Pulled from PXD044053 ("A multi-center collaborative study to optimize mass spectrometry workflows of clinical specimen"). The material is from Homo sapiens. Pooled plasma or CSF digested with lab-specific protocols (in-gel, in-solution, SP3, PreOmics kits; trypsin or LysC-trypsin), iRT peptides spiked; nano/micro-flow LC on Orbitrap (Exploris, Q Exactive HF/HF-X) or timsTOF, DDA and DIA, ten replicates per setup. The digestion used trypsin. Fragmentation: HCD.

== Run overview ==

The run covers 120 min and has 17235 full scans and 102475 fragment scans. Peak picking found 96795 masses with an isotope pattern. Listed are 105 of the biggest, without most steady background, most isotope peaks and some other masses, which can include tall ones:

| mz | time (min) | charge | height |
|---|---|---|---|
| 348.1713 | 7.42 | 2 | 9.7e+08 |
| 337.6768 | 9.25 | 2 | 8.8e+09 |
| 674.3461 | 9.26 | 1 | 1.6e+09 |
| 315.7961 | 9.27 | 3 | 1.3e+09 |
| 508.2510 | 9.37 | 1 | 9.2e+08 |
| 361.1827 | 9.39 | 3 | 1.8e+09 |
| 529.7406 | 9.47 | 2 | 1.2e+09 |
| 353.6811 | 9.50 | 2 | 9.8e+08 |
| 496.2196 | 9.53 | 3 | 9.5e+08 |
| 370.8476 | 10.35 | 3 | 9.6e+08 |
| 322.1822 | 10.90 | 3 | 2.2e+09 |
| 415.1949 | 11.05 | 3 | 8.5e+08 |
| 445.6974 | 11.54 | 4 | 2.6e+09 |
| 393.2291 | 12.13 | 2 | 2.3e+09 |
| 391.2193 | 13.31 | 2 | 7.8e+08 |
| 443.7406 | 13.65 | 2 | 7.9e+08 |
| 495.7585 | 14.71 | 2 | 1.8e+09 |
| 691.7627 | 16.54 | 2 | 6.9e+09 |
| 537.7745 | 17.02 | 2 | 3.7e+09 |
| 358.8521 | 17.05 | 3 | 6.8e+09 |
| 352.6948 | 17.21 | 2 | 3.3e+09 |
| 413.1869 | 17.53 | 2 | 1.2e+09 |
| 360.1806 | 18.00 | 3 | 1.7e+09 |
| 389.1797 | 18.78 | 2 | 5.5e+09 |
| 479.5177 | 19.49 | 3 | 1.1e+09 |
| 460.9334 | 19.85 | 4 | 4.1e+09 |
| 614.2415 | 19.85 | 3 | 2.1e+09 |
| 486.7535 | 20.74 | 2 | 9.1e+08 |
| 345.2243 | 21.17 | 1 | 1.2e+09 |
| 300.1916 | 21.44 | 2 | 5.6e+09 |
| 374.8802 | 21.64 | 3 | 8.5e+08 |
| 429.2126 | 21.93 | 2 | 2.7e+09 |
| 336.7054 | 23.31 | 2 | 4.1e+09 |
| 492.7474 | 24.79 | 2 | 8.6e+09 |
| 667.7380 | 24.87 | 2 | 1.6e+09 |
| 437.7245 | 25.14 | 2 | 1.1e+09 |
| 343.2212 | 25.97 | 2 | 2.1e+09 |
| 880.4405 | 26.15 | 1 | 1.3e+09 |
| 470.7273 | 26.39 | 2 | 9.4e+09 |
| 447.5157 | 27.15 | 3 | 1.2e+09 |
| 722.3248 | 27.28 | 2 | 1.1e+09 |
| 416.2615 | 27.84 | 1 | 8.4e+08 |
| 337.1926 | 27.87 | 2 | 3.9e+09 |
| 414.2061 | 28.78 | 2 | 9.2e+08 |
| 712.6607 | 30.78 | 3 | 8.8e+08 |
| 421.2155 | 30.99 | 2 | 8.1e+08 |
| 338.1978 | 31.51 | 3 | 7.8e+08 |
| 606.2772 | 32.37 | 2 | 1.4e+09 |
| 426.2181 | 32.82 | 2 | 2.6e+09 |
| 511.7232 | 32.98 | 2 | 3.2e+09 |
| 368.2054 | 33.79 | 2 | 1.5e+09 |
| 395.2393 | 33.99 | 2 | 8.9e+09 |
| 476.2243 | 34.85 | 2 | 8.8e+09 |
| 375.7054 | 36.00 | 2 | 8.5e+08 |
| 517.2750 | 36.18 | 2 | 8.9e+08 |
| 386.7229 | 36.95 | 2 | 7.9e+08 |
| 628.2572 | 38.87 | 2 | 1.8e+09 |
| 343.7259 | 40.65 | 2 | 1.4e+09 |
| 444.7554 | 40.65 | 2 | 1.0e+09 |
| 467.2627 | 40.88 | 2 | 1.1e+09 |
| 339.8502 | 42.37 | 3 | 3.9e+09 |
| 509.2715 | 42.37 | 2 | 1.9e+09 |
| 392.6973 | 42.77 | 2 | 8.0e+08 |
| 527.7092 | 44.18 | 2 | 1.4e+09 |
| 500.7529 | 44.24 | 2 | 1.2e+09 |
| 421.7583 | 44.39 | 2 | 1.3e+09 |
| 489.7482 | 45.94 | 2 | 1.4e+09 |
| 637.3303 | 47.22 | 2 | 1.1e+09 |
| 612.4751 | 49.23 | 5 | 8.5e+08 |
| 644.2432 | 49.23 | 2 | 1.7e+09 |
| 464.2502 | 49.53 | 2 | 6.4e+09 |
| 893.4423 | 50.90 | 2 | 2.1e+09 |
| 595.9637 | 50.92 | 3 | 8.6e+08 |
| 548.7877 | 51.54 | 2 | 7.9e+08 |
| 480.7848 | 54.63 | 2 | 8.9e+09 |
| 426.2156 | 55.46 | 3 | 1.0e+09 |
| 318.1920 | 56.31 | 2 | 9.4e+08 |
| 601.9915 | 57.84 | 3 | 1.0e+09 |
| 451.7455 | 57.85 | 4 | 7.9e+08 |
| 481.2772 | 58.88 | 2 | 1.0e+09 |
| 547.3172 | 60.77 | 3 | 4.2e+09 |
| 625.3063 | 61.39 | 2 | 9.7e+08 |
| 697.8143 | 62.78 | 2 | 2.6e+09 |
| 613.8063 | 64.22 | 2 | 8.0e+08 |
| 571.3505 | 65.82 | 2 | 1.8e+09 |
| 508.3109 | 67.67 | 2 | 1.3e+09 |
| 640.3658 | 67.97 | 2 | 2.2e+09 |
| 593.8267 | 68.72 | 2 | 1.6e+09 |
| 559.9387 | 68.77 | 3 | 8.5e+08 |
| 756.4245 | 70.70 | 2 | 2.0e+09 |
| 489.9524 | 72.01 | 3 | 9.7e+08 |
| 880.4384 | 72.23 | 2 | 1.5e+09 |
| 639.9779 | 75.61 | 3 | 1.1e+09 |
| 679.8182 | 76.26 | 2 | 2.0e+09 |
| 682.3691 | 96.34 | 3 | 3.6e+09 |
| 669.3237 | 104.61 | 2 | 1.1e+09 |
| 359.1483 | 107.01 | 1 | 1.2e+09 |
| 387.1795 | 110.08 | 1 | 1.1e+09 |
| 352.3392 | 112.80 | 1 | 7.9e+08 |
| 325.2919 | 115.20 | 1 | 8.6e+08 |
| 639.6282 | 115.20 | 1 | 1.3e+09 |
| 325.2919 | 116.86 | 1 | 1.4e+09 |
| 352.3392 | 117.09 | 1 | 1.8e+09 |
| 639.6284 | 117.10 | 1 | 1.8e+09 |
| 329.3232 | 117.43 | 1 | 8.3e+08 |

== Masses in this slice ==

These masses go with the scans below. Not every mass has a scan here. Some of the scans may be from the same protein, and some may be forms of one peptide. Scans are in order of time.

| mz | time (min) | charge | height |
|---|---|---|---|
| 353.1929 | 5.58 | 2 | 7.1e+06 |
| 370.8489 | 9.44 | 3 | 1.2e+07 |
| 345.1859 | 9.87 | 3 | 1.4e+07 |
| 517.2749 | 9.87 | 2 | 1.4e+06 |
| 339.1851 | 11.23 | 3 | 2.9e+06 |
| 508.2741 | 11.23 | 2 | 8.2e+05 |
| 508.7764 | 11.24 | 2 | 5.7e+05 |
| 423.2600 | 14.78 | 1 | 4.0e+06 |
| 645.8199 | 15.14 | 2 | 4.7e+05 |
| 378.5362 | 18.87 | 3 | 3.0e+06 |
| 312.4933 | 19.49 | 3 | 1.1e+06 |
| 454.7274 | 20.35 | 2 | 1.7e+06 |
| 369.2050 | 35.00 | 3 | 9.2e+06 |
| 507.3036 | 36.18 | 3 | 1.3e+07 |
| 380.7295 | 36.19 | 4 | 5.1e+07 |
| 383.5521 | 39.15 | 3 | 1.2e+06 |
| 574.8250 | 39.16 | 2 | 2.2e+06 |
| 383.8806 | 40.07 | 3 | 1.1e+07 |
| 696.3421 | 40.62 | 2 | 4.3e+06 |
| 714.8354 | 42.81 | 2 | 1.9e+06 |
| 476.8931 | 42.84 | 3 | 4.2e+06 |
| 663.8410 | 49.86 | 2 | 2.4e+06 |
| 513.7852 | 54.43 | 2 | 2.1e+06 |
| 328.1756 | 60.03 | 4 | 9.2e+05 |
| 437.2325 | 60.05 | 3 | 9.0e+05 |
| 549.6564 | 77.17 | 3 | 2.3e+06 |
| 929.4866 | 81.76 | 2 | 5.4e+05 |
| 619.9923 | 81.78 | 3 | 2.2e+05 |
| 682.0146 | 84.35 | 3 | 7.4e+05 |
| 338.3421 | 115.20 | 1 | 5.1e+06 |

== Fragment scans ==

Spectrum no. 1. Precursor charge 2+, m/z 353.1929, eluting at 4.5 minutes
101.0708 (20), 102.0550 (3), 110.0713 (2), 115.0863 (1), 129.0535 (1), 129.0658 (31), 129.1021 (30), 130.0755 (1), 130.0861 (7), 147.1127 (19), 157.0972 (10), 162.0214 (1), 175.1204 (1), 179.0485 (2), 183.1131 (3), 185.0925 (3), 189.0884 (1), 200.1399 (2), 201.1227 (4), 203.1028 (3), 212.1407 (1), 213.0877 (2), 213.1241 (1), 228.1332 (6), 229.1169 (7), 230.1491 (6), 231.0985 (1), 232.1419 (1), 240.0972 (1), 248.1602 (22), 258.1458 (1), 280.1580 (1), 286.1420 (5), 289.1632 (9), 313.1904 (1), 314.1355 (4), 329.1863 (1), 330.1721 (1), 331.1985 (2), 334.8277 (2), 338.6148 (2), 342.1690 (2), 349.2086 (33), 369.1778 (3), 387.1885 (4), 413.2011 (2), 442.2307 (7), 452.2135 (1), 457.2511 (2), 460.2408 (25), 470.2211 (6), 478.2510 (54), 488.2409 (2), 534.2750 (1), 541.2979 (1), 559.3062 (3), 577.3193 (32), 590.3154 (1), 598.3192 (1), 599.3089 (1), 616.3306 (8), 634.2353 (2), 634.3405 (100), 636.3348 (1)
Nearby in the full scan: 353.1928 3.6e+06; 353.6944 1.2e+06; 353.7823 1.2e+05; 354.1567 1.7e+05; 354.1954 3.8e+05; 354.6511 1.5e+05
Peak identities:
  634.3405 y6
  478.2510 y4
  349.2086 y3
  577.3193 y5
  129.0658 b2
  129.1021 y1-H2O
  460.2408 y4-H2O
  248.1602 y2
  101.0708 a2
  147.1127 y1
  157.0972 int(GV)
  289.1632 y5++
  616.3306 y6-H2O
  130.0861 y1-NH3
  229.1169 int(VE)
  230.1491 y2-H2O
  228.1332 b3
  286.1420 int(GVE)
  201.1227 int(VE-CO)
  387.1885 int(GVET)
  102.0550 Imm-E
  559.3062 y5-H2O
  185.0925 int(TT-H2O)
  203.1028 int(TT)
  331.1985 y3-H2O
  213.0877 int(ET-H2O)
  200.1399 a3
  231.0985 int(ET)
  280.1580 y5-H2O++
Likeliest peptide: AGVETTK [99%]
From: Immunoglobulin lambda-1 light chain (P0DOX8) (or a close relative)

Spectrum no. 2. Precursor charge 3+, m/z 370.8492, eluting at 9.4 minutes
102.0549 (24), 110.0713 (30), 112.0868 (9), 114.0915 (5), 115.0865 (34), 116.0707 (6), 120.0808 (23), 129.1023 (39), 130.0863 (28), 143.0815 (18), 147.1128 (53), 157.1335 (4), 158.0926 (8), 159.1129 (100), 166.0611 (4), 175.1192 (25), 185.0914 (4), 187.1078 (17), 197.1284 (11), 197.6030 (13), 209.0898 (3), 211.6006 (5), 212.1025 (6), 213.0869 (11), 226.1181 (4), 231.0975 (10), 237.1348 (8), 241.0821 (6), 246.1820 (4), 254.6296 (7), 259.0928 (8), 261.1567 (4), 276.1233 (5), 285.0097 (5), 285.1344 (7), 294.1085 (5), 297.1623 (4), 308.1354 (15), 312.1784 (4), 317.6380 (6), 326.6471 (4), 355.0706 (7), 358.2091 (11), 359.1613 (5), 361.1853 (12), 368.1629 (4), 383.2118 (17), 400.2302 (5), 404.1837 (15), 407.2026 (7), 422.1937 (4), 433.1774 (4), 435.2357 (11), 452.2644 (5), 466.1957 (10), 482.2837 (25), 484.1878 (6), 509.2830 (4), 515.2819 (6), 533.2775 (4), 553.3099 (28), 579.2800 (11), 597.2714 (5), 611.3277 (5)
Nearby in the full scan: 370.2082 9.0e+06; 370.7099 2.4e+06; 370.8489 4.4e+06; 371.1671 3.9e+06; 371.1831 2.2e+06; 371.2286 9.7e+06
Peak identities:
  147.1128 y1
  129.1023 y1-H2O
  110.0713 Imm-H
  130.0863 y1-NH3
  102.0549 Imm-E
  120.0808 Imm-F
  404.1837 b3-H2O
  358.2091 y3
  285.1344 b2
  317.6380 b5-H2O++
  211.6006 b3++
  276.1233 b4++
  422.1937 b3
  368.1629 b6-H2O++
  261.1567 y2
  326.6471 b5++
Likeliest peptide: HFHETTPNK [99%]
From: Complement decay-accelerating factor (CD55, P08174)

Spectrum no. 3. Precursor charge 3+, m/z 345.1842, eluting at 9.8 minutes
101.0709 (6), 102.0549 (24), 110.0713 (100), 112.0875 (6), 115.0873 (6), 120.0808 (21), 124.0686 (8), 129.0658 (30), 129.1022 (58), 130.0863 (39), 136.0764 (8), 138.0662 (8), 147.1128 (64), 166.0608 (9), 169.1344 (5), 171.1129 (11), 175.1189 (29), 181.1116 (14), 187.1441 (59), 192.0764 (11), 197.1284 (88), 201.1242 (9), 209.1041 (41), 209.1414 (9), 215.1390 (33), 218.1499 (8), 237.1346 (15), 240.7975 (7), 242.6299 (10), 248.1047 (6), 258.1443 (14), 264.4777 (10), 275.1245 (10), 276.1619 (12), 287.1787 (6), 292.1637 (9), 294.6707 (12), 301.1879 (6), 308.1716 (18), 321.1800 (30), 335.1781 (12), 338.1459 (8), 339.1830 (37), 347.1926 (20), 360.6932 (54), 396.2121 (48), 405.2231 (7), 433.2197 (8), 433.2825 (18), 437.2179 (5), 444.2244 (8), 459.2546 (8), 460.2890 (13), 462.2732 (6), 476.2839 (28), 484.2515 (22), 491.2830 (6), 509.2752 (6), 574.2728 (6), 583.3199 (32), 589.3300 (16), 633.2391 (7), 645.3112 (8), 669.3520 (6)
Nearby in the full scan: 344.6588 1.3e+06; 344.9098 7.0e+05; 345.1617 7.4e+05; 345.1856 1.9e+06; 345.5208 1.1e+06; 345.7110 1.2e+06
Peak identities:
  110.0713 Imm-H
  147.1128 y1
  129.1022 y1-H2O
  360.6932 y6++
  396.2121 y7++
  209.1041 int(AH)
  130.0863 y1-NH3
  339.1830 precursor-H2O+++
  215.1390 a2
  583.3199 y5
  102.0549 a1
  484.2515 y4
  347.1926 y3
  308.1716 int(AHV)
  237.1346 int(HV)
  258.1443 y2-H2O
  335.1781 b6-H2O++
  242.6299 y4++
  264.4777 y7+++
  292.1637 y5++
  209.1414 int(HV-CO)
  444.2244 b8++
  338.1459 int(HAE)
  433.2197 b4-H2O
  240.7975 y6+++
  669.3520 b6-H2O
  437.2179 int(VHAE)
Likeliest peptide: EIAHVHAEK [99%]
From: Armadillo-like helical domain-containing protein 4 (ARMH4, Q86TY3)

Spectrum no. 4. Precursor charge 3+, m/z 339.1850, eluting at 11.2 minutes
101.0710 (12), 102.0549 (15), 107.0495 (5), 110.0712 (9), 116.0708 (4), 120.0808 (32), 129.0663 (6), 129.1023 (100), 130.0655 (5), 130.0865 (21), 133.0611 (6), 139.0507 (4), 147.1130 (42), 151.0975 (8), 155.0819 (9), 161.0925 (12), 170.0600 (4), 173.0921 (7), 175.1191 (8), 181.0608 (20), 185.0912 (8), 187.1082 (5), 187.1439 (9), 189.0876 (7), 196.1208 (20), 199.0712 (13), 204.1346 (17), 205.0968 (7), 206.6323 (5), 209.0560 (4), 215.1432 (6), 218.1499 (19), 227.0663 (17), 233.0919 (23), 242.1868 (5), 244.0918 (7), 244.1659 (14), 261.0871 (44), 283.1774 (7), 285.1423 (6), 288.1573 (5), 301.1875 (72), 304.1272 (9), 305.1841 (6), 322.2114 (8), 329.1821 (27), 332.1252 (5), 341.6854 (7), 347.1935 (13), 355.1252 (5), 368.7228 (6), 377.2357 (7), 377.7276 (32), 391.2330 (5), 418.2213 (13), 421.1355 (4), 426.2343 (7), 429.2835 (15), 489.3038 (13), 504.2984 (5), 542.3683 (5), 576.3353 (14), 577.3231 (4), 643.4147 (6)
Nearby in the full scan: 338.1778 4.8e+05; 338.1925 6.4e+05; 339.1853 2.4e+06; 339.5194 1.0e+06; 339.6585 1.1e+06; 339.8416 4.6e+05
Peak identities:
  129.1023 y1-H2O
  301.1875 y3
  147.1130 y1
  377.7276 y7-NH3++
  130.0865 y1-NH3
  227.0663 b2-H2O
  204.1346 y2
  429.2835 y4
  102.0549 a1
  101.0710 Imm-Q
  151.0975 y3++
  322.2114 y6++
  283.1774 y3-H2O
  377.2357 y7-H2O++
  643.4147 y6
  215.1432 y4++
  187.1082 y2-NH3
  206.6323 y4-NH3++
  542.3683 y5
  355.1252 b3-H2O
Likeliest peptide: EDQTLKPGK [99%]
From: Melanoma-derived growth regulatory protein (MIA, Q16674)

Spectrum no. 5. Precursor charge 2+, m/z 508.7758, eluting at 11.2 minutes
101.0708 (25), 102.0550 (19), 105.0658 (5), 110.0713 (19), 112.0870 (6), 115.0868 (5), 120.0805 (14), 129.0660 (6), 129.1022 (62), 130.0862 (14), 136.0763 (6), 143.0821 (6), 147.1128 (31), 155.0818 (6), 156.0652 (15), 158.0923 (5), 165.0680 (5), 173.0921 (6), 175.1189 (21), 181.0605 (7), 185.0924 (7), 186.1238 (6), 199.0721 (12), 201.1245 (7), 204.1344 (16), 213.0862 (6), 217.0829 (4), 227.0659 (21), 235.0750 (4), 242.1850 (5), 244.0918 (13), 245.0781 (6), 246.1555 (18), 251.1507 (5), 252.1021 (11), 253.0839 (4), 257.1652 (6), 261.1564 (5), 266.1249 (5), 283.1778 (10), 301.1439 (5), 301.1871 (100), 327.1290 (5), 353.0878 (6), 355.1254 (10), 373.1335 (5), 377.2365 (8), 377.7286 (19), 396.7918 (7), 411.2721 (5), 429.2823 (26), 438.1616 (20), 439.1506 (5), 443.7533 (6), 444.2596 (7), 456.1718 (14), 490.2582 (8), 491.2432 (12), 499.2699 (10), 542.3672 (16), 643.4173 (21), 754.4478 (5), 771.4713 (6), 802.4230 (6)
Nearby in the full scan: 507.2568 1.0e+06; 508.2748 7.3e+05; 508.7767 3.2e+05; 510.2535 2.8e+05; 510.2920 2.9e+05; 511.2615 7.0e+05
Peak identities:
  301.1871 y3
  129.1022 y1-H2O
  147.1128 y1
  429.2823 y4
  101.0708 Imm-Q
  227.0659 b2-H2O
  643.4173 y6
  102.0550 a1
  377.7286 y7-NH3++
  204.1344 y2
  542.3672 y5
  130.0862 y1-NH3
  456.1718 b4-H2O
  244.0918 int(DQ)
  355.1254 b3-H2O
  499.2699 precursor-H2O++
  283.1778 y3-H2O
  377.2365 y7-H2O++
  771.4713 y7
  443.7533 y8++
  155.0818 int(PG)
  245.0781 b2
  186.1238 y2-H2O
  242.1850 int(LK)
  373.1335 b3
  411.2721 y4-H2O
  754.4478 y7-NH3
  217.0829 a2
Likeliest peptide: EDQTLKPGK at M+1 [99%]
From: Melanoma-derived growth regulatory protein (MIA, Q16674)

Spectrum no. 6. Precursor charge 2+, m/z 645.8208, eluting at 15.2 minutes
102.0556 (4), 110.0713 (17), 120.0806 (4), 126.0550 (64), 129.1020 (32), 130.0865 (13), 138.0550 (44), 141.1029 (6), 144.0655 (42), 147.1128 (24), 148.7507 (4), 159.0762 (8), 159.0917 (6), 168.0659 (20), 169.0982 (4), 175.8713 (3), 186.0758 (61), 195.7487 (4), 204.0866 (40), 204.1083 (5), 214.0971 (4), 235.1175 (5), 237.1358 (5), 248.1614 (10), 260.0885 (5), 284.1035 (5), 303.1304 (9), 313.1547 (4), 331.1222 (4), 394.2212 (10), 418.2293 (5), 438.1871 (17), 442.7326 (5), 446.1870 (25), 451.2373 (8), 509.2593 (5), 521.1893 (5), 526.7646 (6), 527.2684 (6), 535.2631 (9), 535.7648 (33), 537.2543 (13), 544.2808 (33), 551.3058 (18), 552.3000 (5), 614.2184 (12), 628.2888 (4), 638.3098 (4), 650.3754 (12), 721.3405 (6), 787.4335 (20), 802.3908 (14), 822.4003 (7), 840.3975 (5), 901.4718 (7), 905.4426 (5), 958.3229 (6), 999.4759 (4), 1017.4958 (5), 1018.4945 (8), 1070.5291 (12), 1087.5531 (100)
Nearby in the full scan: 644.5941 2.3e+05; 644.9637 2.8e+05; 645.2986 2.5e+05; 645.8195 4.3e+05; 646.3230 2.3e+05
Peak identities:
  1087.5531 Y0
  186.0758 ox HexNAc-H2O
  138.0550 ox HexNAc fragment
  144.0655 ox HexNAc fragment
  204.0866 ox HexNAc
  544.2808 Y0++
  129.1020 y1-H2O
  147.1128 y1
  787.4335 y7
  168.0659 ox HexNAc-2H2O
  551.3058 y5
  438.1871 b3
  110.0713 Imm-H
  130.0865 y1-NH3
  537.2543 b4
  650.3754 y6
  394.2212 y7++
  248.1614 y2
  451.2373 y8++
  822.4003 b7-H2O
  901.4718 y8
  159.0917 Imm-W
  721.3405 b6-H2O
  442.7326 y8-NH3++
  509.2593 a4
  284.1035 b2-NH3
  237.1358 int(HV)
  840.3975 b7
  638.3098 b5
Likeliest peptide: WNHVTTTTK with O-linked sugar of composition HexNAc1 (+203.079 Da) (unlocalised) [90%]
From: CD99 antigen-like protein 2 (CD99L2, Q8TCZ2)

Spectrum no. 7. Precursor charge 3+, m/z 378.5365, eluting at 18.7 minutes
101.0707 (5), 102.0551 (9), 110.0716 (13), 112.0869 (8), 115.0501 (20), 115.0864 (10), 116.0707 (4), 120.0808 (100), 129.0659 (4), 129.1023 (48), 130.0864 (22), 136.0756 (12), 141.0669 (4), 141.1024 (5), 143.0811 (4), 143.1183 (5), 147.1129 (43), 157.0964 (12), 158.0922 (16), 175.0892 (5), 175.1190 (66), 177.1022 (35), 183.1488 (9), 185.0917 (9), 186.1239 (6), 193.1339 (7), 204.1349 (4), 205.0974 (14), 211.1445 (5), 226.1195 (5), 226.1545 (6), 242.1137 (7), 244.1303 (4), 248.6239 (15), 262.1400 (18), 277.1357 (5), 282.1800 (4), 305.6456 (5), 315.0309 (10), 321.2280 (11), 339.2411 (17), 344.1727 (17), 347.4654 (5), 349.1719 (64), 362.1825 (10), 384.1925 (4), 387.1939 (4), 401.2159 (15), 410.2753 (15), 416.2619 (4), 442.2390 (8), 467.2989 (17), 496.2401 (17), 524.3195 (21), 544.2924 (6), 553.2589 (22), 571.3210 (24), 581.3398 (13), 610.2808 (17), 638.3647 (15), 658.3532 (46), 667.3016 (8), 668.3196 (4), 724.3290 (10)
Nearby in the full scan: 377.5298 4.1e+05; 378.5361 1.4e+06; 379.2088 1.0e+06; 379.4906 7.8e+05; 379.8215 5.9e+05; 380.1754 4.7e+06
Peak identities:
  120.0808 Imm-F
  349.1719 y3
  129.1023 y1-H2O
  147.1129 y1
  177.1022 int(GF-CO)
  130.0864 y1-NH3
  553.2589 y5
  524.3195 b6
  115.0501 int(GG)
  262.1400 y2
  496.2401 y4
  339.2411 b3
  610.2808 y6
  467.2989 b5
  638.3647 b8
  248.6239 y4++
  410.2753 b4
  205.0974 int(GF)
  581.3398 b7
  321.2280 b3-H2O
  724.3290 y8
  183.1488 int(PI-CO)
  667.3016 y7
  226.1545 b2
  305.6456 y6++
  211.1445 int(PI)
  101.0707 int(AG-CO)
  277.1357 y5++
  175.0892 y3++
  129.0659 int(AG)
  282.1800 int(PIA)
  244.1303 y2-H2O
Likeliest peptide: KPIAGGGGFSDK [99%]
From: CD99 antigen-like protein 2 (CD99L2, Q8TCZ2)

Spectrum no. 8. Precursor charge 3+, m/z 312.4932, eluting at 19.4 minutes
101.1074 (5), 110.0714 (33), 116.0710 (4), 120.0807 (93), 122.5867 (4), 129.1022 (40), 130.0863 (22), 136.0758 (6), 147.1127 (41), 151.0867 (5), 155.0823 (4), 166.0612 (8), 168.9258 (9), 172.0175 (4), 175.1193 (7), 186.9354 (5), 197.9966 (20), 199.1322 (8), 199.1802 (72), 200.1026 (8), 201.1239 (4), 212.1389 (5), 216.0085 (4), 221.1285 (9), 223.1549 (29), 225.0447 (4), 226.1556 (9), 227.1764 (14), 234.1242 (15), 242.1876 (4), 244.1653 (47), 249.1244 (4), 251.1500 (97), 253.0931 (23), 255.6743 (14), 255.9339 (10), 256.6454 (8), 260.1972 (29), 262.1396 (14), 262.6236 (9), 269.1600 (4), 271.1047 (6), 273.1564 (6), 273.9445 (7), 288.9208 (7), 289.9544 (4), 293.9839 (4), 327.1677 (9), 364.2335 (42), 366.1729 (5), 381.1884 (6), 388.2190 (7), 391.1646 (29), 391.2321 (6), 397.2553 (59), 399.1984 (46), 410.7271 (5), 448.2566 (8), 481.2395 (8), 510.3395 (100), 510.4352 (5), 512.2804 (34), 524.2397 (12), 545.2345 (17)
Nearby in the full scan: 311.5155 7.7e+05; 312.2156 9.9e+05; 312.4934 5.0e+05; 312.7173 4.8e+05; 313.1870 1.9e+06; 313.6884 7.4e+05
Peak identities:
  120.0807 Imm-F
  244.1653 y2
  147.1127 y1
  129.1022 y1-H2O
  391.1646 b3
  130.0863 y1-NH3
  545.2345 b5
  327.1677 b3-CH4SO
  226.1556 y2-H2O
  481.2395 b5-CH4SO
  448.2566 y4
  391.2321 y3
  273.1564 y5++
  101.1074 a1
  212.1389 b2-CH4SO
  122.5867 y2++
Likeliest peptide: KM(ox)DPGFPK [98%]
From: 72 kDa type IV collagenase (MMP2, P08253)

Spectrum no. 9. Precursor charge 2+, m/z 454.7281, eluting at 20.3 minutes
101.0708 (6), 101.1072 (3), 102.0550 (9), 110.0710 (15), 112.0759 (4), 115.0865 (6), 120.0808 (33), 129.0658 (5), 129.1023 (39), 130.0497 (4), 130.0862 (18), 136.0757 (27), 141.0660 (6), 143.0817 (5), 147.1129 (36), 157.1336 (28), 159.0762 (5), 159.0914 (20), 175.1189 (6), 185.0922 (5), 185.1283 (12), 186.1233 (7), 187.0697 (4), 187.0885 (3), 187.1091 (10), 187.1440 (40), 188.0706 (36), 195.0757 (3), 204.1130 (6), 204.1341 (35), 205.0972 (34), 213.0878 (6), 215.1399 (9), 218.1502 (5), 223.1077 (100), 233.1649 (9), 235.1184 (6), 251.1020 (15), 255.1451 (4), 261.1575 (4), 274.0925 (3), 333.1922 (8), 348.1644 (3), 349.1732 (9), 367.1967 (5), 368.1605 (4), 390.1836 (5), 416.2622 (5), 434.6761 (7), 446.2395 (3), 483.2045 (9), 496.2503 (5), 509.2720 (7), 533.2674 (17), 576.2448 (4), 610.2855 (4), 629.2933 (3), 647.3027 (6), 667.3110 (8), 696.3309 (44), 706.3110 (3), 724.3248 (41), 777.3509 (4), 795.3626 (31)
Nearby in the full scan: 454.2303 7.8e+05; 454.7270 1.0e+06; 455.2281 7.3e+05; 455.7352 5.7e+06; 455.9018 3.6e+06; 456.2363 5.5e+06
Compared with scan 7, the neutral mass is about 225.15 Da lighter. The peaks in common include that scan's y1, y3, y6, y7 and y8. Shifted by that mass: scan 7's b4 to 185.1283 (b2 here).
Peak identities:
  724.3248 y8
  129.1023 y1-H2O
  147.1129 y1
  120.0808 Imm-F
  795.3626 y9
  157.1336 a2
  130.0862 y1-NH3
  185.1283 b2
  349.1732 y3
  667.3110 y7
  647.3027 b8
  610.2855 y6
  777.3509 y9-H2O
  629.2933 b8-H2O
  101.1072 Imm-K
  706.3110 y8-H2O
Likeliest peptide: IAGGGGFSDK [99%]
From: CD99 antigen-like protein 2 (CD99L2, Q8TCZ2)

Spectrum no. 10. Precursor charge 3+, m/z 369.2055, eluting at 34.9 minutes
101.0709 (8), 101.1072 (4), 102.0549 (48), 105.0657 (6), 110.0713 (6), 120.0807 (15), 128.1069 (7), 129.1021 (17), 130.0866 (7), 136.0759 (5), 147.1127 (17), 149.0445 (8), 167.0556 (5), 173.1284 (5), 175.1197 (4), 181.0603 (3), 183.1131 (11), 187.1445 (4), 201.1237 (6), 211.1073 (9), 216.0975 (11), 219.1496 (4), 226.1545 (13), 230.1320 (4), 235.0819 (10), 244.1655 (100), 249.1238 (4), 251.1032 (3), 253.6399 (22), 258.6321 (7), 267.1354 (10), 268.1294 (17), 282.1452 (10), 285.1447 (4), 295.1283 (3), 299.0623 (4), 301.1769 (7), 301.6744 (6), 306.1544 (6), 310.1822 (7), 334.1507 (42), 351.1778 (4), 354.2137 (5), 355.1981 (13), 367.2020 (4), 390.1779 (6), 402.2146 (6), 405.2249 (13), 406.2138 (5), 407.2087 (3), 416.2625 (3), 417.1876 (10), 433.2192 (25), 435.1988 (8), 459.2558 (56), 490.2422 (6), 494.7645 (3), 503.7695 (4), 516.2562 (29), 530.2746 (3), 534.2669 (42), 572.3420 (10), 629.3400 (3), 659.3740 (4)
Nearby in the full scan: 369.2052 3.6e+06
Peak identities:
  244.1655 y2
  459.2558 y4
  334.1507 b3
  534.2669 b5
  516.2562 b5-H2O
  433.2192 b4
  147.1127 y1
  129.1021 y1-H2O
  355.1981 y3-NH3
  405.2249 a4
  226.1545 y2-H2O
  216.0975 int(SQ)
  183.1131 int(VT-H2O)
  572.3420 y5
  235.0819 int(N(-nh3)H)
  101.0709 Imm-Q
  435.1988 int(N(-nh3)HVT)
  258.6321 b5-H2O++
  130.0866 y1-NH3
  110.0713 Imm-H
  201.1237 int(VT)
  306.1544 a3
  354.2137 y3-H2O
  173.1284 int(VT-CO)
  230.1320 y4++
  503.7695 y9++
  101.1072 Imm-K
  629.3400 b6-H2O
  494.7645 y9-H2O++
Likeliest peptide: VN(-nh3)HVTLSQPK [70%]
From: Beta-2-microglobulin (B2M, P61769), if the peptide is right

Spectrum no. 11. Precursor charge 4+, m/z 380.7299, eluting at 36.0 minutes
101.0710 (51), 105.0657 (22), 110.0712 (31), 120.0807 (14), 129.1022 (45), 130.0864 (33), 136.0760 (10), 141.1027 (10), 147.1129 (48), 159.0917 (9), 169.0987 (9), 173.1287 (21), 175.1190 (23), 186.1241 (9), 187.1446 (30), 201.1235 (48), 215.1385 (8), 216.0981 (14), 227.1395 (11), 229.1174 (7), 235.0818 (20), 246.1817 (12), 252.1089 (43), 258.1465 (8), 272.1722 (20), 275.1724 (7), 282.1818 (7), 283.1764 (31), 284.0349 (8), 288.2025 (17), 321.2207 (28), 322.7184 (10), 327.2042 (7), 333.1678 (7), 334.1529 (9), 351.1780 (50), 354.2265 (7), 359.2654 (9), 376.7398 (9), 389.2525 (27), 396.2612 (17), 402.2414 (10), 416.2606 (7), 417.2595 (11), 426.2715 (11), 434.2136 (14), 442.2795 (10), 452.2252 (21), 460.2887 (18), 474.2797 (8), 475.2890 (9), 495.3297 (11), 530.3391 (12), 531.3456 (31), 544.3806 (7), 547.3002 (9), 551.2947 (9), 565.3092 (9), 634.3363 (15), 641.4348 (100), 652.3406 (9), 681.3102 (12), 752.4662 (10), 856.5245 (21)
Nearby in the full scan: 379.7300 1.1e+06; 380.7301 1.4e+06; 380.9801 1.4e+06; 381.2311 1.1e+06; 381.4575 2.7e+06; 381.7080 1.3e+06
Peak identities:
  641.4348 y5
  101.0710 Imm-Q
  351.1780 b3
  147.1129 y1
  129.1022 y1-H2O
  130.0864 y1-NH3
  110.0712 Imm-H
  321.2207 y5++
  452.2252 int(NHVT)
  856.5245 y7
  396.2612 int(PK(cam)I)
  246.1817 y2
  495.3297 int(PK(cam)IV)
  752.4662 y6-NH3
  359.2654 y3
  376.7398 y6-NH3++
  334.1529 b3-NH3
  551.2947 b5
  186.1241 a2
  474.2797 y12+++
  333.1678 b3-H2O
  544.3806 y4
Likeliest peptide: VNHVTLSQPK(cam)IVK [90%]
From: Beta-2-microglobulin (B2M, P61769)

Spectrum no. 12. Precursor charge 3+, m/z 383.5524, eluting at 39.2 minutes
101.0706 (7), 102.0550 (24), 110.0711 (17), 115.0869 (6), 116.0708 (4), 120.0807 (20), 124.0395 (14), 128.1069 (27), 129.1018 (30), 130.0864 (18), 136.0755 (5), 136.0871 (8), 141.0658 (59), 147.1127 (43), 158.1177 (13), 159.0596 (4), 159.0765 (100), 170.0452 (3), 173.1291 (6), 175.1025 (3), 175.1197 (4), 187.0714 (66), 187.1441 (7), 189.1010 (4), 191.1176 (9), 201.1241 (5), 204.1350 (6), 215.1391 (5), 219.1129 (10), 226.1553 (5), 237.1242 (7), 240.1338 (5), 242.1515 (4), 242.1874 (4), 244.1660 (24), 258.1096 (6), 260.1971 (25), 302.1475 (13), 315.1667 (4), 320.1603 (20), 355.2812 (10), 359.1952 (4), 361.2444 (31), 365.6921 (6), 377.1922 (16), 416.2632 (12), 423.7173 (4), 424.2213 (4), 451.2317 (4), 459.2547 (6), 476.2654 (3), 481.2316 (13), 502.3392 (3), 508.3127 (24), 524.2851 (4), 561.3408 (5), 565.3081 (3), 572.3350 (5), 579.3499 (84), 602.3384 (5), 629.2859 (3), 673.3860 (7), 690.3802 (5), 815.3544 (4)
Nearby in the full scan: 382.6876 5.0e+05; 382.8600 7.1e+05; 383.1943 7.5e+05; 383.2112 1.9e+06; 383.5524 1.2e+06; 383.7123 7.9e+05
Peak identities:
  147.1127 y1
  129.1018 y1-H2O
  244.1660 y2
  130.0864 y1-NH3
  110.0711 Imm-H
  377.1922 b3
  101.0706 Imm-Q
  673.3860 y6
  459.2547 y4
  690.3802 b6
  572.3350 y5
  240.1338 b2
  226.1553 y2-H2O
  189.1010 b3++
  476.2654 b4
Likeliest peptide: (+26)-VNHVTLSQPK [85%]
From: Beta-2-microglobulin (B2M, P61769)

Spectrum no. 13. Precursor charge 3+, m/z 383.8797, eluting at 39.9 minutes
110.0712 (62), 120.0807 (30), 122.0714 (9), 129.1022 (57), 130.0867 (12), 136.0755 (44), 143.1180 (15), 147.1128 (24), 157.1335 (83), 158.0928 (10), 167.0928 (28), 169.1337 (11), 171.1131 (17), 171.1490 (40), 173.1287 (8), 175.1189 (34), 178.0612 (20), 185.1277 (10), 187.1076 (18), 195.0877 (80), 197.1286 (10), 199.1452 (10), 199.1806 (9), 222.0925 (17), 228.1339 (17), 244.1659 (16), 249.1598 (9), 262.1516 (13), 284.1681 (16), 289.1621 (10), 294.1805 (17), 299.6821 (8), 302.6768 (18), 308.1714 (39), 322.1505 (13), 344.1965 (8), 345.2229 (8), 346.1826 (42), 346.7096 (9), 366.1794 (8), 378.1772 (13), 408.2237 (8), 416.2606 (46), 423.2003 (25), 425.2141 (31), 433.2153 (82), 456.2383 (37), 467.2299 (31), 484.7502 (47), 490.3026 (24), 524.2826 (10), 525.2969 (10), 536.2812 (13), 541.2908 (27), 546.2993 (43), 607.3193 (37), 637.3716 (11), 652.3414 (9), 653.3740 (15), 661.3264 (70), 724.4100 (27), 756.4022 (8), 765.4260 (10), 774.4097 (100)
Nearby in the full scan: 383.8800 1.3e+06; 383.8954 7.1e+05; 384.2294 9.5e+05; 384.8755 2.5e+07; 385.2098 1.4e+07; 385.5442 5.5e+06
Peak identities:
  136.0755 Imm-Y
  175.1189 y1
  425.2141 y3
  171.1131 a2
  262.1516 y2
  524.2826 y4
  765.4260 y6
  158.0928 y1-NH3
  652.3414 y5
Likeliest peptide: TPK(cm)IQVYSR [40%]
From: Beta-2-microglobulin (B2M, P61769), if the peptide is right

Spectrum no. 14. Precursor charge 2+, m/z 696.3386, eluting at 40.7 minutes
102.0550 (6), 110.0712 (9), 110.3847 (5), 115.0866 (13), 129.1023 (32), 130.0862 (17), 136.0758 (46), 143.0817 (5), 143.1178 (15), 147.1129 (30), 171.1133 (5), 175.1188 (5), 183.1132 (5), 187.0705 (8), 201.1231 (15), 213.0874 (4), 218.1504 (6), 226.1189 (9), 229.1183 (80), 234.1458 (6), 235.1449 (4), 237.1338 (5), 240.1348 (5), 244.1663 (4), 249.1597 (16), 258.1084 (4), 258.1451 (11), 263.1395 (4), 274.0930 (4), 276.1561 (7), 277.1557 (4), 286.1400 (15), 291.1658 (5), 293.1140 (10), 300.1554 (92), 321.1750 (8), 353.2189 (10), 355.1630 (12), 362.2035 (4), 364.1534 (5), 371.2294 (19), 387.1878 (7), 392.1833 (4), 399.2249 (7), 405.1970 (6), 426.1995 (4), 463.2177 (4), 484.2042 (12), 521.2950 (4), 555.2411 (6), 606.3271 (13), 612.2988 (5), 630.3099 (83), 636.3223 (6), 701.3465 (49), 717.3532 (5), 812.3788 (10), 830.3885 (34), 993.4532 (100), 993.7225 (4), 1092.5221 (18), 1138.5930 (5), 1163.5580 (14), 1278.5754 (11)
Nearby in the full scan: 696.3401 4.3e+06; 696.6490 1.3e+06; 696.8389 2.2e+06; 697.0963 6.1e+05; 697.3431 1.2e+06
Peak identities:
  993.4532 y8
  300.1554 b3
  630.3099 y5
  229.1183 b2
  701.3465 y6
  136.0758 Imm-Y
  830.3885 y7
  129.1023 y1-H2O
  147.1129 y1
  371.2294 a4
  1092.5221 y9
  130.0862 y1-NH3
  201.1231 a2
  143.1178 int(AV-CO)
  286.1400 int(DAV)
  1163.5580 y10
  355.1630 int(PQE)
  484.2042 int(PQEE)
  258.1451 y2-H2O
  1278.5754 y11
  293.1140 int(YE)
  812.3788 y7-H2O
  226.1189 int(PQ)
  187.0705 int(DA)
  399.2249 b4
  387.1878 y3-H2O
  276.1561 y2
  102.0550 Imm-E
  405.1970 y3
  171.1133 int(AV)
  364.1534 int(YEA)
  612.2988 y5-H2O
  463.2177 int(AVYE)
  392.1833 int(VYE)
  426.1995 int(EAPQ)
  263.1395 int(VY)
  258.1084 int(QE)
  235.1449 int(VY-CO)
Likeliest peptide: IDAVYEAPQEEK [99%]
From: 72 kDa type IV collagenase (MMP2, P08253)

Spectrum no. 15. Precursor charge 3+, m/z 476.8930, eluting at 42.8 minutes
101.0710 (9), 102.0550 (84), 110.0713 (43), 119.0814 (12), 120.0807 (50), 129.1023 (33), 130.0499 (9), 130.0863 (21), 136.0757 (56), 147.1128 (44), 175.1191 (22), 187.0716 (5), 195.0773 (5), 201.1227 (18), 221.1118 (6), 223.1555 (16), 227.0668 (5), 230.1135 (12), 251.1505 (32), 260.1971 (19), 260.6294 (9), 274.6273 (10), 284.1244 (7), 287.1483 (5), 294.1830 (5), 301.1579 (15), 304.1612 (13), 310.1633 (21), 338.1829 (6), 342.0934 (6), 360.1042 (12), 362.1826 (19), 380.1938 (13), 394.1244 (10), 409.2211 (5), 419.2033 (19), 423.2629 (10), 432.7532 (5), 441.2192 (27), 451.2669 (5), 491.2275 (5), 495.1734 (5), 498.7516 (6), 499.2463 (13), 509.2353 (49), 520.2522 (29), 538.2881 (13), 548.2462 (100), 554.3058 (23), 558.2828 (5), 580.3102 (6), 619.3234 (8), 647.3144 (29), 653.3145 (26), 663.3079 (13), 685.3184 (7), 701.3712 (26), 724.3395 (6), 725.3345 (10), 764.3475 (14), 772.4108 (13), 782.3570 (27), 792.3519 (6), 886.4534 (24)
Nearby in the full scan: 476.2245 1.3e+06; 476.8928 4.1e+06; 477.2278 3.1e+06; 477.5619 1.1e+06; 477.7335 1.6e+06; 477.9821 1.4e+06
Peak identities:
  548.2462 b4
  102.0550 Imm-E
  136.0757 Imm-Y
  120.0807 Imm-F
  147.1128 y1
  129.1023 y1-H2O
  647.3144 b5
  520.2522 a4
  441.2192 y7++
  782.3570 y6
  653.3145 y5
  130.0863 y1-NH3
  419.2033 b3
  260.1971 y2
  764.3475 y6-H2O
  538.2881 y4
  360.1042 int(EDD)
  423.2629 y3
  274.6273 b4++
  394.1244 int(DDY)
  619.3234 a5
  342.0934 int(EDD-H2O)
  287.1483 b2-NH3
Likeliest peptide: FRDEVEDDYIK [99%]
From: Testican-2 (SPOCK2, Q92563)

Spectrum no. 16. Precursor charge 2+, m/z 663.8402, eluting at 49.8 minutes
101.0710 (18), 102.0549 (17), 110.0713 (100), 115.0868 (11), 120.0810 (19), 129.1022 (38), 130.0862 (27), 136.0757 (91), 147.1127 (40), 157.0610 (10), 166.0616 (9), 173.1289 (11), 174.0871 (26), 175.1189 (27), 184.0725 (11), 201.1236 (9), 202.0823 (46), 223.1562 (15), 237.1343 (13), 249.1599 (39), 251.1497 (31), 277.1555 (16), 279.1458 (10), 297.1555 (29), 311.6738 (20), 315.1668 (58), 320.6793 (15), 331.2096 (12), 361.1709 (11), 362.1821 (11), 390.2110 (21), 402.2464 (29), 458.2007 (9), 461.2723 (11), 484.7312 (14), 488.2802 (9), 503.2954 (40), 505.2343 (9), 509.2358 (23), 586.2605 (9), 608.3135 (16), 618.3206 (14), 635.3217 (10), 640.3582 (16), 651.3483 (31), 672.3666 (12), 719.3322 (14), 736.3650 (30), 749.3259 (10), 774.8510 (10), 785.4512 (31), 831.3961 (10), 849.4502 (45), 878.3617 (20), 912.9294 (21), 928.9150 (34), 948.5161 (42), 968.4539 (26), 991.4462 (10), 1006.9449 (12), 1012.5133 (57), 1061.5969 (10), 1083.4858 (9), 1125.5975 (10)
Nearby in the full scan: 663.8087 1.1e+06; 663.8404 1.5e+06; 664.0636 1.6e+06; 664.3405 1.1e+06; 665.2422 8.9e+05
Peak identities:
  136.0757 Imm-Y
  315.1668 b3
  1012.5133 y8
  202.0823 b2
  849.4502 y7
  948.5161 y8-CH4SO
  147.1127 y1
  129.1022 y1-H2O
  785.4512 y7-CH4SO
  736.3650 y6
  297.1555 b3-H2O
  130.0862 y1-NH3
  174.0871 a2
  101.0710 Imm-Q
  608.3135 y5
  672.3666 y6-CH4SO
  184.0725 b2-H2O
  461.2723 y4
  1125.5975 y9
  1061.5969 y9-CH4SO
Likeliest peptide: NSLYLQM(ox)NSLK [99%]
From: Immunoglobulin heavy variable 3-72 (IGHV3-72, A0A0B4J1Y9)

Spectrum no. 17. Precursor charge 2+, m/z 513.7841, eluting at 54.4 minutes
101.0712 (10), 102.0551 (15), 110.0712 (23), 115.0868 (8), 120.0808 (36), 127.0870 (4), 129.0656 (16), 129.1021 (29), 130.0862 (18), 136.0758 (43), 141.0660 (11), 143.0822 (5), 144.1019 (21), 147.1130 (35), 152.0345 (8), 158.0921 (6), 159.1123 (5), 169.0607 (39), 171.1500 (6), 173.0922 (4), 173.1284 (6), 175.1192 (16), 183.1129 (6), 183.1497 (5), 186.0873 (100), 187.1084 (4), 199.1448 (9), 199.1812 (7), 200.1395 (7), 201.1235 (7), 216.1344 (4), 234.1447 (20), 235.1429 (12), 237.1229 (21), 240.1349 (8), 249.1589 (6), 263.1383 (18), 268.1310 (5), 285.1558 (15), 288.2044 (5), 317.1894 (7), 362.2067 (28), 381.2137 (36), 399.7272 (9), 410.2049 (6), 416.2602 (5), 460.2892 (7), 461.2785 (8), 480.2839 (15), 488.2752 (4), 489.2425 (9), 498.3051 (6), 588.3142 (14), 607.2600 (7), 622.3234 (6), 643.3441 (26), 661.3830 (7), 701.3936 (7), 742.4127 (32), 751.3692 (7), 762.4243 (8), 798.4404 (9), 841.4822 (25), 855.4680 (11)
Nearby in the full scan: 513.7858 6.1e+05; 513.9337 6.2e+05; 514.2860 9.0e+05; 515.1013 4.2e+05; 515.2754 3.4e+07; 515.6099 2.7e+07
Peak identities:
  186.0873 b2
  136.0758 Imm-Y
  169.0607 b2-NH3
  381.2137 y3
  120.0808 Imm-F
  147.1130 y1
  742.4127 y6
  129.1021 y1-H2O
  362.2067 int(VVY)
  643.3441 y5
  841.4822 y7
  234.1447 y2
  130.0862 y1-NH3
  263.1383 int(VY)
  480.2839 y4
  285.1558 b3
  235.1429 int(VY-CO)
  101.0712 Imm-Q
  199.1448 int(VV)
  461.2785 int(VVYV)
  158.0921 a2
  171.1500 int(VV-CO)
  410.2049 int(YVF)
  268.1310 b3-NH3
  216.1344 y2-H2O
Likeliest peptide: GQVVYVFSK [99%]
From: Melanoma-derived growth regulatory protein (MIA, Q16674)

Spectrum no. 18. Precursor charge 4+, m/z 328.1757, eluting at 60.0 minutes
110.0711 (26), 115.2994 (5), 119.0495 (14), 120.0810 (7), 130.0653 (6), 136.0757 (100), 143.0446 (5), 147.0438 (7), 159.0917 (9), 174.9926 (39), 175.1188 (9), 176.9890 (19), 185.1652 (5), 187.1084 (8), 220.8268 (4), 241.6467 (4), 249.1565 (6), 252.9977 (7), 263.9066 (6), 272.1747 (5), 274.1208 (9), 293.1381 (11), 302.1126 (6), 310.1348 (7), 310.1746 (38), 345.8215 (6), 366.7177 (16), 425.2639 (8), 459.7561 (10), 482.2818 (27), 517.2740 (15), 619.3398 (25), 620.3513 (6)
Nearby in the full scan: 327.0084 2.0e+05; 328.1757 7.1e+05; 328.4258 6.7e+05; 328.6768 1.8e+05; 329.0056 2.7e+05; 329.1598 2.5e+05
Peak identities:
  136.0757 Imm-Y
  310.1746 y5++
  482.2818 y4
  110.0711 Imm-H
  619.3398 y5
  366.7177 y6++
  517.2740 y8++
  459.7561 y7++
  274.1208 int(DW-CO)
  175.1188 y1
  159.0917 Imm-W
  425.2639 y3
  302.1126 int(DW)
  249.1565 a2
  241.6467 y4++
Likeliest peptide: YLDWIHGHIR [99%]
From: Vitamin K-dependent protein C (PROC, P04070)

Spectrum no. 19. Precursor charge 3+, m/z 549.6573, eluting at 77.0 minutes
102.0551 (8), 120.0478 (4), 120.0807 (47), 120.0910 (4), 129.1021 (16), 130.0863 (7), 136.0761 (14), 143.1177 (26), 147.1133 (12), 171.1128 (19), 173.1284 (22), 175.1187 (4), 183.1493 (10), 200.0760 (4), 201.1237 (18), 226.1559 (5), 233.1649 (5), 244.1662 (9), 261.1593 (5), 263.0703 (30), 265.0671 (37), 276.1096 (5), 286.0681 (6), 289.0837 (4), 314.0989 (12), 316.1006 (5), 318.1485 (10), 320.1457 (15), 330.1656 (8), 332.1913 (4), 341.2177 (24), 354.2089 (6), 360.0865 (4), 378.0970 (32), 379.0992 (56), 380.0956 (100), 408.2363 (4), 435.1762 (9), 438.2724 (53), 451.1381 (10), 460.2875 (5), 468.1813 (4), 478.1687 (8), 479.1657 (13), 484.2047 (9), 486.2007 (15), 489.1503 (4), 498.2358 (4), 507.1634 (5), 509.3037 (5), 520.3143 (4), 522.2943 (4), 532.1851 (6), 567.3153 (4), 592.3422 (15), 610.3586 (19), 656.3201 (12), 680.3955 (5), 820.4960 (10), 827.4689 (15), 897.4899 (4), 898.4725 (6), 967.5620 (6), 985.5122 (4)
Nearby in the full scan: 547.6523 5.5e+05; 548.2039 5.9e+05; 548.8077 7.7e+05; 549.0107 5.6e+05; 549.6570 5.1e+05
Peak identities:
  438.2724 y4
  120.0807 Imm-F
  341.2177 y3
  171.1128 y3++
  610.3586 b6
  129.1021 y1-H2O
  827.4689 y7
  592.3422 b6-H2O
  147.1133 y1
  820.4960 b8
  244.1662 y2
  102.0551 Imm-E
  130.0863 y1-NH3
  967.5620 b9
  354.2089 b7++
  680.3955 y6
  226.1559 b2
  567.3153 y5
  332.1913 y6-NH3++
Likeliest peptide: KPPSVTPIFLEPPPK [99%]
From: Protein O-linked-mannose beta-1,2-N-acetylglucosaminyltransferase 1 (POMGNT1, Q8WZA1)

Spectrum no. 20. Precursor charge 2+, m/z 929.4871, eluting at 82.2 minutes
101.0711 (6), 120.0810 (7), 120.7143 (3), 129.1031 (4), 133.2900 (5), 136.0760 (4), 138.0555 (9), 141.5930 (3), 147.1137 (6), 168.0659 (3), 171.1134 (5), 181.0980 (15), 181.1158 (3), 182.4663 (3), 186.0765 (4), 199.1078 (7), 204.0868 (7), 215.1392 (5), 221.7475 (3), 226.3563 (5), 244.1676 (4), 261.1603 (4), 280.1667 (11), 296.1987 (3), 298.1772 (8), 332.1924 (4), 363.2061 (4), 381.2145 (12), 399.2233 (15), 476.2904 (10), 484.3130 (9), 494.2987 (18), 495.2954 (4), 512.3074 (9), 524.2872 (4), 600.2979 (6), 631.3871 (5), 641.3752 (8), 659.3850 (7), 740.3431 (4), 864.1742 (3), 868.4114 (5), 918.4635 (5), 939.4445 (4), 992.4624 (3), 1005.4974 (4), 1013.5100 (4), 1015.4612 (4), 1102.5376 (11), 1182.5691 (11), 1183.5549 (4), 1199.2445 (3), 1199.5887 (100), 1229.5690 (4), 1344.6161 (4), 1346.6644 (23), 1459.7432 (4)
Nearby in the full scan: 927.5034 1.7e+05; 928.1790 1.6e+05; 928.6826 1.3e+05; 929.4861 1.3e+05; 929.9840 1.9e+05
Peak identities:
  1199.5887 y11
  1346.6644 y12
  494.2987 b5-H2O
  181.0980 b2-H2O
  399.2233 b4
  381.2145 b4-H2O
  280.1667 b3-H2O
  1182.5691 y11-NH3
  1102.5376 y10
  512.3074 b5
  484.3130 a5
  298.1772 b3
  120.0810 Imm-F
  199.1078 b2
  600.2979 y11++
  147.1137 y1
  101.0711 Imm-Q
  215.1392 int(TL)
  171.1134 a2
  918.4635 y8
  1459.7432 y13
  129.1031 y1-H2O
  332.1924 y3
  261.1603 int(LF)
Likeliest peptide: PTVTLFPPSSEELQANK [99%]
From: Immunoglobulin lambda-1 light chain (P0DOX8) (or a close relative)

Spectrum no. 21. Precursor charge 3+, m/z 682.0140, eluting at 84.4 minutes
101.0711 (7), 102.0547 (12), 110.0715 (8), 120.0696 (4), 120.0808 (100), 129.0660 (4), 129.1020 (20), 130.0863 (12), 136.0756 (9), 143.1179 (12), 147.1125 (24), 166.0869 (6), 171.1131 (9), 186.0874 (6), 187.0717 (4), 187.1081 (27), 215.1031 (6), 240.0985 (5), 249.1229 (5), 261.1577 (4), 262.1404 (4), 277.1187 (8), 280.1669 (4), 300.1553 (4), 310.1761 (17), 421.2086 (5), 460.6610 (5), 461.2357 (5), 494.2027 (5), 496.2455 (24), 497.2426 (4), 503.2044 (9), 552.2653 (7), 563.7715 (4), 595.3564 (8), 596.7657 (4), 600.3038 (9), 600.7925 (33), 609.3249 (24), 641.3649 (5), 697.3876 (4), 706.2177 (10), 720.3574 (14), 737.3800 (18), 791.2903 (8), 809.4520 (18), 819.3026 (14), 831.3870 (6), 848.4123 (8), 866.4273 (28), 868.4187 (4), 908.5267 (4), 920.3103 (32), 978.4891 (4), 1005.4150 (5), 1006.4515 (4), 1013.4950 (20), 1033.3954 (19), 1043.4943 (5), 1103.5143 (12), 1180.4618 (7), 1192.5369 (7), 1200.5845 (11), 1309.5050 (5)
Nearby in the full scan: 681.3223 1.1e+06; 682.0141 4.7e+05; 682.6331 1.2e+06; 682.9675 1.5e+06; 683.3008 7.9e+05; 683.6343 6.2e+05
Peak identities:
  120.0808 Imm-F
  600.7925 y11++
  147.1125 y1
  129.1020 y1-H2O
  102.0547 Imm-E
  130.0863 y1-NH3
  1103.5143 y10
  1200.5845 y11
  101.0711 Imm-Q
  552.2653 y10++
  186.0874 b2
  461.2357 y4
  262.1404 y2
  978.4891 y18-NH3++
  697.3876 b7
Likeliest peptide: ANPTVTLFPPSSEELQAN(deam)K [75%] / ANPTVTLFPPSSEELQ(deam)ANK [15%]
From: Immunoglobulin lambda-1 light chain (P0DOX8) (or a close relative)

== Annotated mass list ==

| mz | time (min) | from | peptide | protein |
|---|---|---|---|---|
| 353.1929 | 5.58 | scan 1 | AGVETTK | Immunoglobulin lambda-1 light chain (P0DOX8) (or a close relative) |
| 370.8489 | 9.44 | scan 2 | HFHETTPNK | CD55 |
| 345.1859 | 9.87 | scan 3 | EIAHVHAEK | ARMH4 |
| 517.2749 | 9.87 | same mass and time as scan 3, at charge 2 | EIAHVHAEK | ARMH4 |
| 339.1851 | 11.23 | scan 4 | EDQTLKPGK | MIA |
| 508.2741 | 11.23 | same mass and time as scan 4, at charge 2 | EDQTLKPGK | MIA |
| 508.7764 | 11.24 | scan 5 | EDQTLKPGK at M+1 | MIA |
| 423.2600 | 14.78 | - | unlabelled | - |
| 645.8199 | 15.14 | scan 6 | WNHVTTTTK, carrying O-linked sugar of composition HexNAc1 (+203.079 Da) at an undetermined site | CD99L2 |
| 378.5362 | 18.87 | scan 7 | KPIAGGGGFSDK | CD99L2 |
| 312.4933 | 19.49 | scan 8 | KM(ox)DPGFPK | MMP2 |
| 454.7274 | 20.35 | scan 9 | IAGGGGFSDK | CD99L2 |
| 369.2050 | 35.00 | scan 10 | VN(-nh3)HVTLSQPK (uncertain) | B2M, if the peptide is right |
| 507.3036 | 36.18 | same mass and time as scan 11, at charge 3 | VNHVTLSQPK(cam)IVK | B2M |
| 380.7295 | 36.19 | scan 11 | VNHVTLSQPK(cam)IVK | B2M |
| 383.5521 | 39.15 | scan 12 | (+26)-VNHVTLSQPK | B2M |
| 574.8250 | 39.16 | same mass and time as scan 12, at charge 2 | (+26)-VNHVTLSQPK | B2M |
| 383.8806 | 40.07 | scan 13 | TPK(cm)IQVYSR (only a guess) | B2M, if the peptide is right |
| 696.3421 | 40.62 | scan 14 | IDAVYEAPQEEK | MMP2 |
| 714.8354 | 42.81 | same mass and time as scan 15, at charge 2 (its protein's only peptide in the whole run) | FRDEVEDDYIK | SPOCK2 (rests on one peptide) |
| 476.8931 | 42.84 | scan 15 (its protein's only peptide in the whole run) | FRDEVEDDYIK | SPOCK2 (rests on one peptide) |
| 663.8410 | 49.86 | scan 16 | NSLYLQM(ox)NSLK | IGHV3-72 |
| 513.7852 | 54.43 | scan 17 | GQVVYVFSK | MIA |
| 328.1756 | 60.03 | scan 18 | YLDWIHGHIR | PROC |
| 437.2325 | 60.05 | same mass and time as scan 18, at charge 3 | YLDWIHGHIR | PROC |
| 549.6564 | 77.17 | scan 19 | KPPSVTPIFLEPPPK | POMGNT1 |
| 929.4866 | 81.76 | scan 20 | PTVTLFPPSSEELQANK | Immunoglobulin lambda-1 light chain (P0DOX8) (or a close relative) |
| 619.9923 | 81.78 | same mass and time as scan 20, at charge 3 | PTVTLFPPSSEELQANK | Immunoglobulin lambda-1 light chain (P0DOX8) (or a close relative) |
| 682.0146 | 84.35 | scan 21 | ANPTVTLFPPSSEELQAN(deam)K (site uncertain) | Immunoglobulin lambda-1 light chain (P0DOX8) (or a close relative) |
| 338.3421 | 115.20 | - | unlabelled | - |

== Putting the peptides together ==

- Scans 1, 20 and 21: 3 peptides of Immunoglobulin lambda-1 light chain (P0DOX8). These scans cover residues 115-133 and 161-167 of its 216 residues. Each could also come from a close relative.
- Scans 4, 5 and 17: 2 peptides of Melanoma-derived growth regulatory protein (MIA, Q16674). These scans cover residues 67-75 and 110-118 of its 131 residues.
- Scans 6, 7 and 9: 3 peptides of CD99 antigen-like protein 2 (CD99L2, Q8TCZ2). These scans cover residues 95-103 and 137-148 of its 262 residues.
- Scans 8 and 14: 2 peptides of 72 kDa type IV collagenase (MMP2, P08253). These scans cover residues 520-531 and 597-604 of its 660 residues.
- Scans 11 and 12: 2 peptides of Beta-2-microglobulin (B2M, P61769). These scans cover residues 102-114 of its 119 residues. Scans 10 and 13 may belong here too.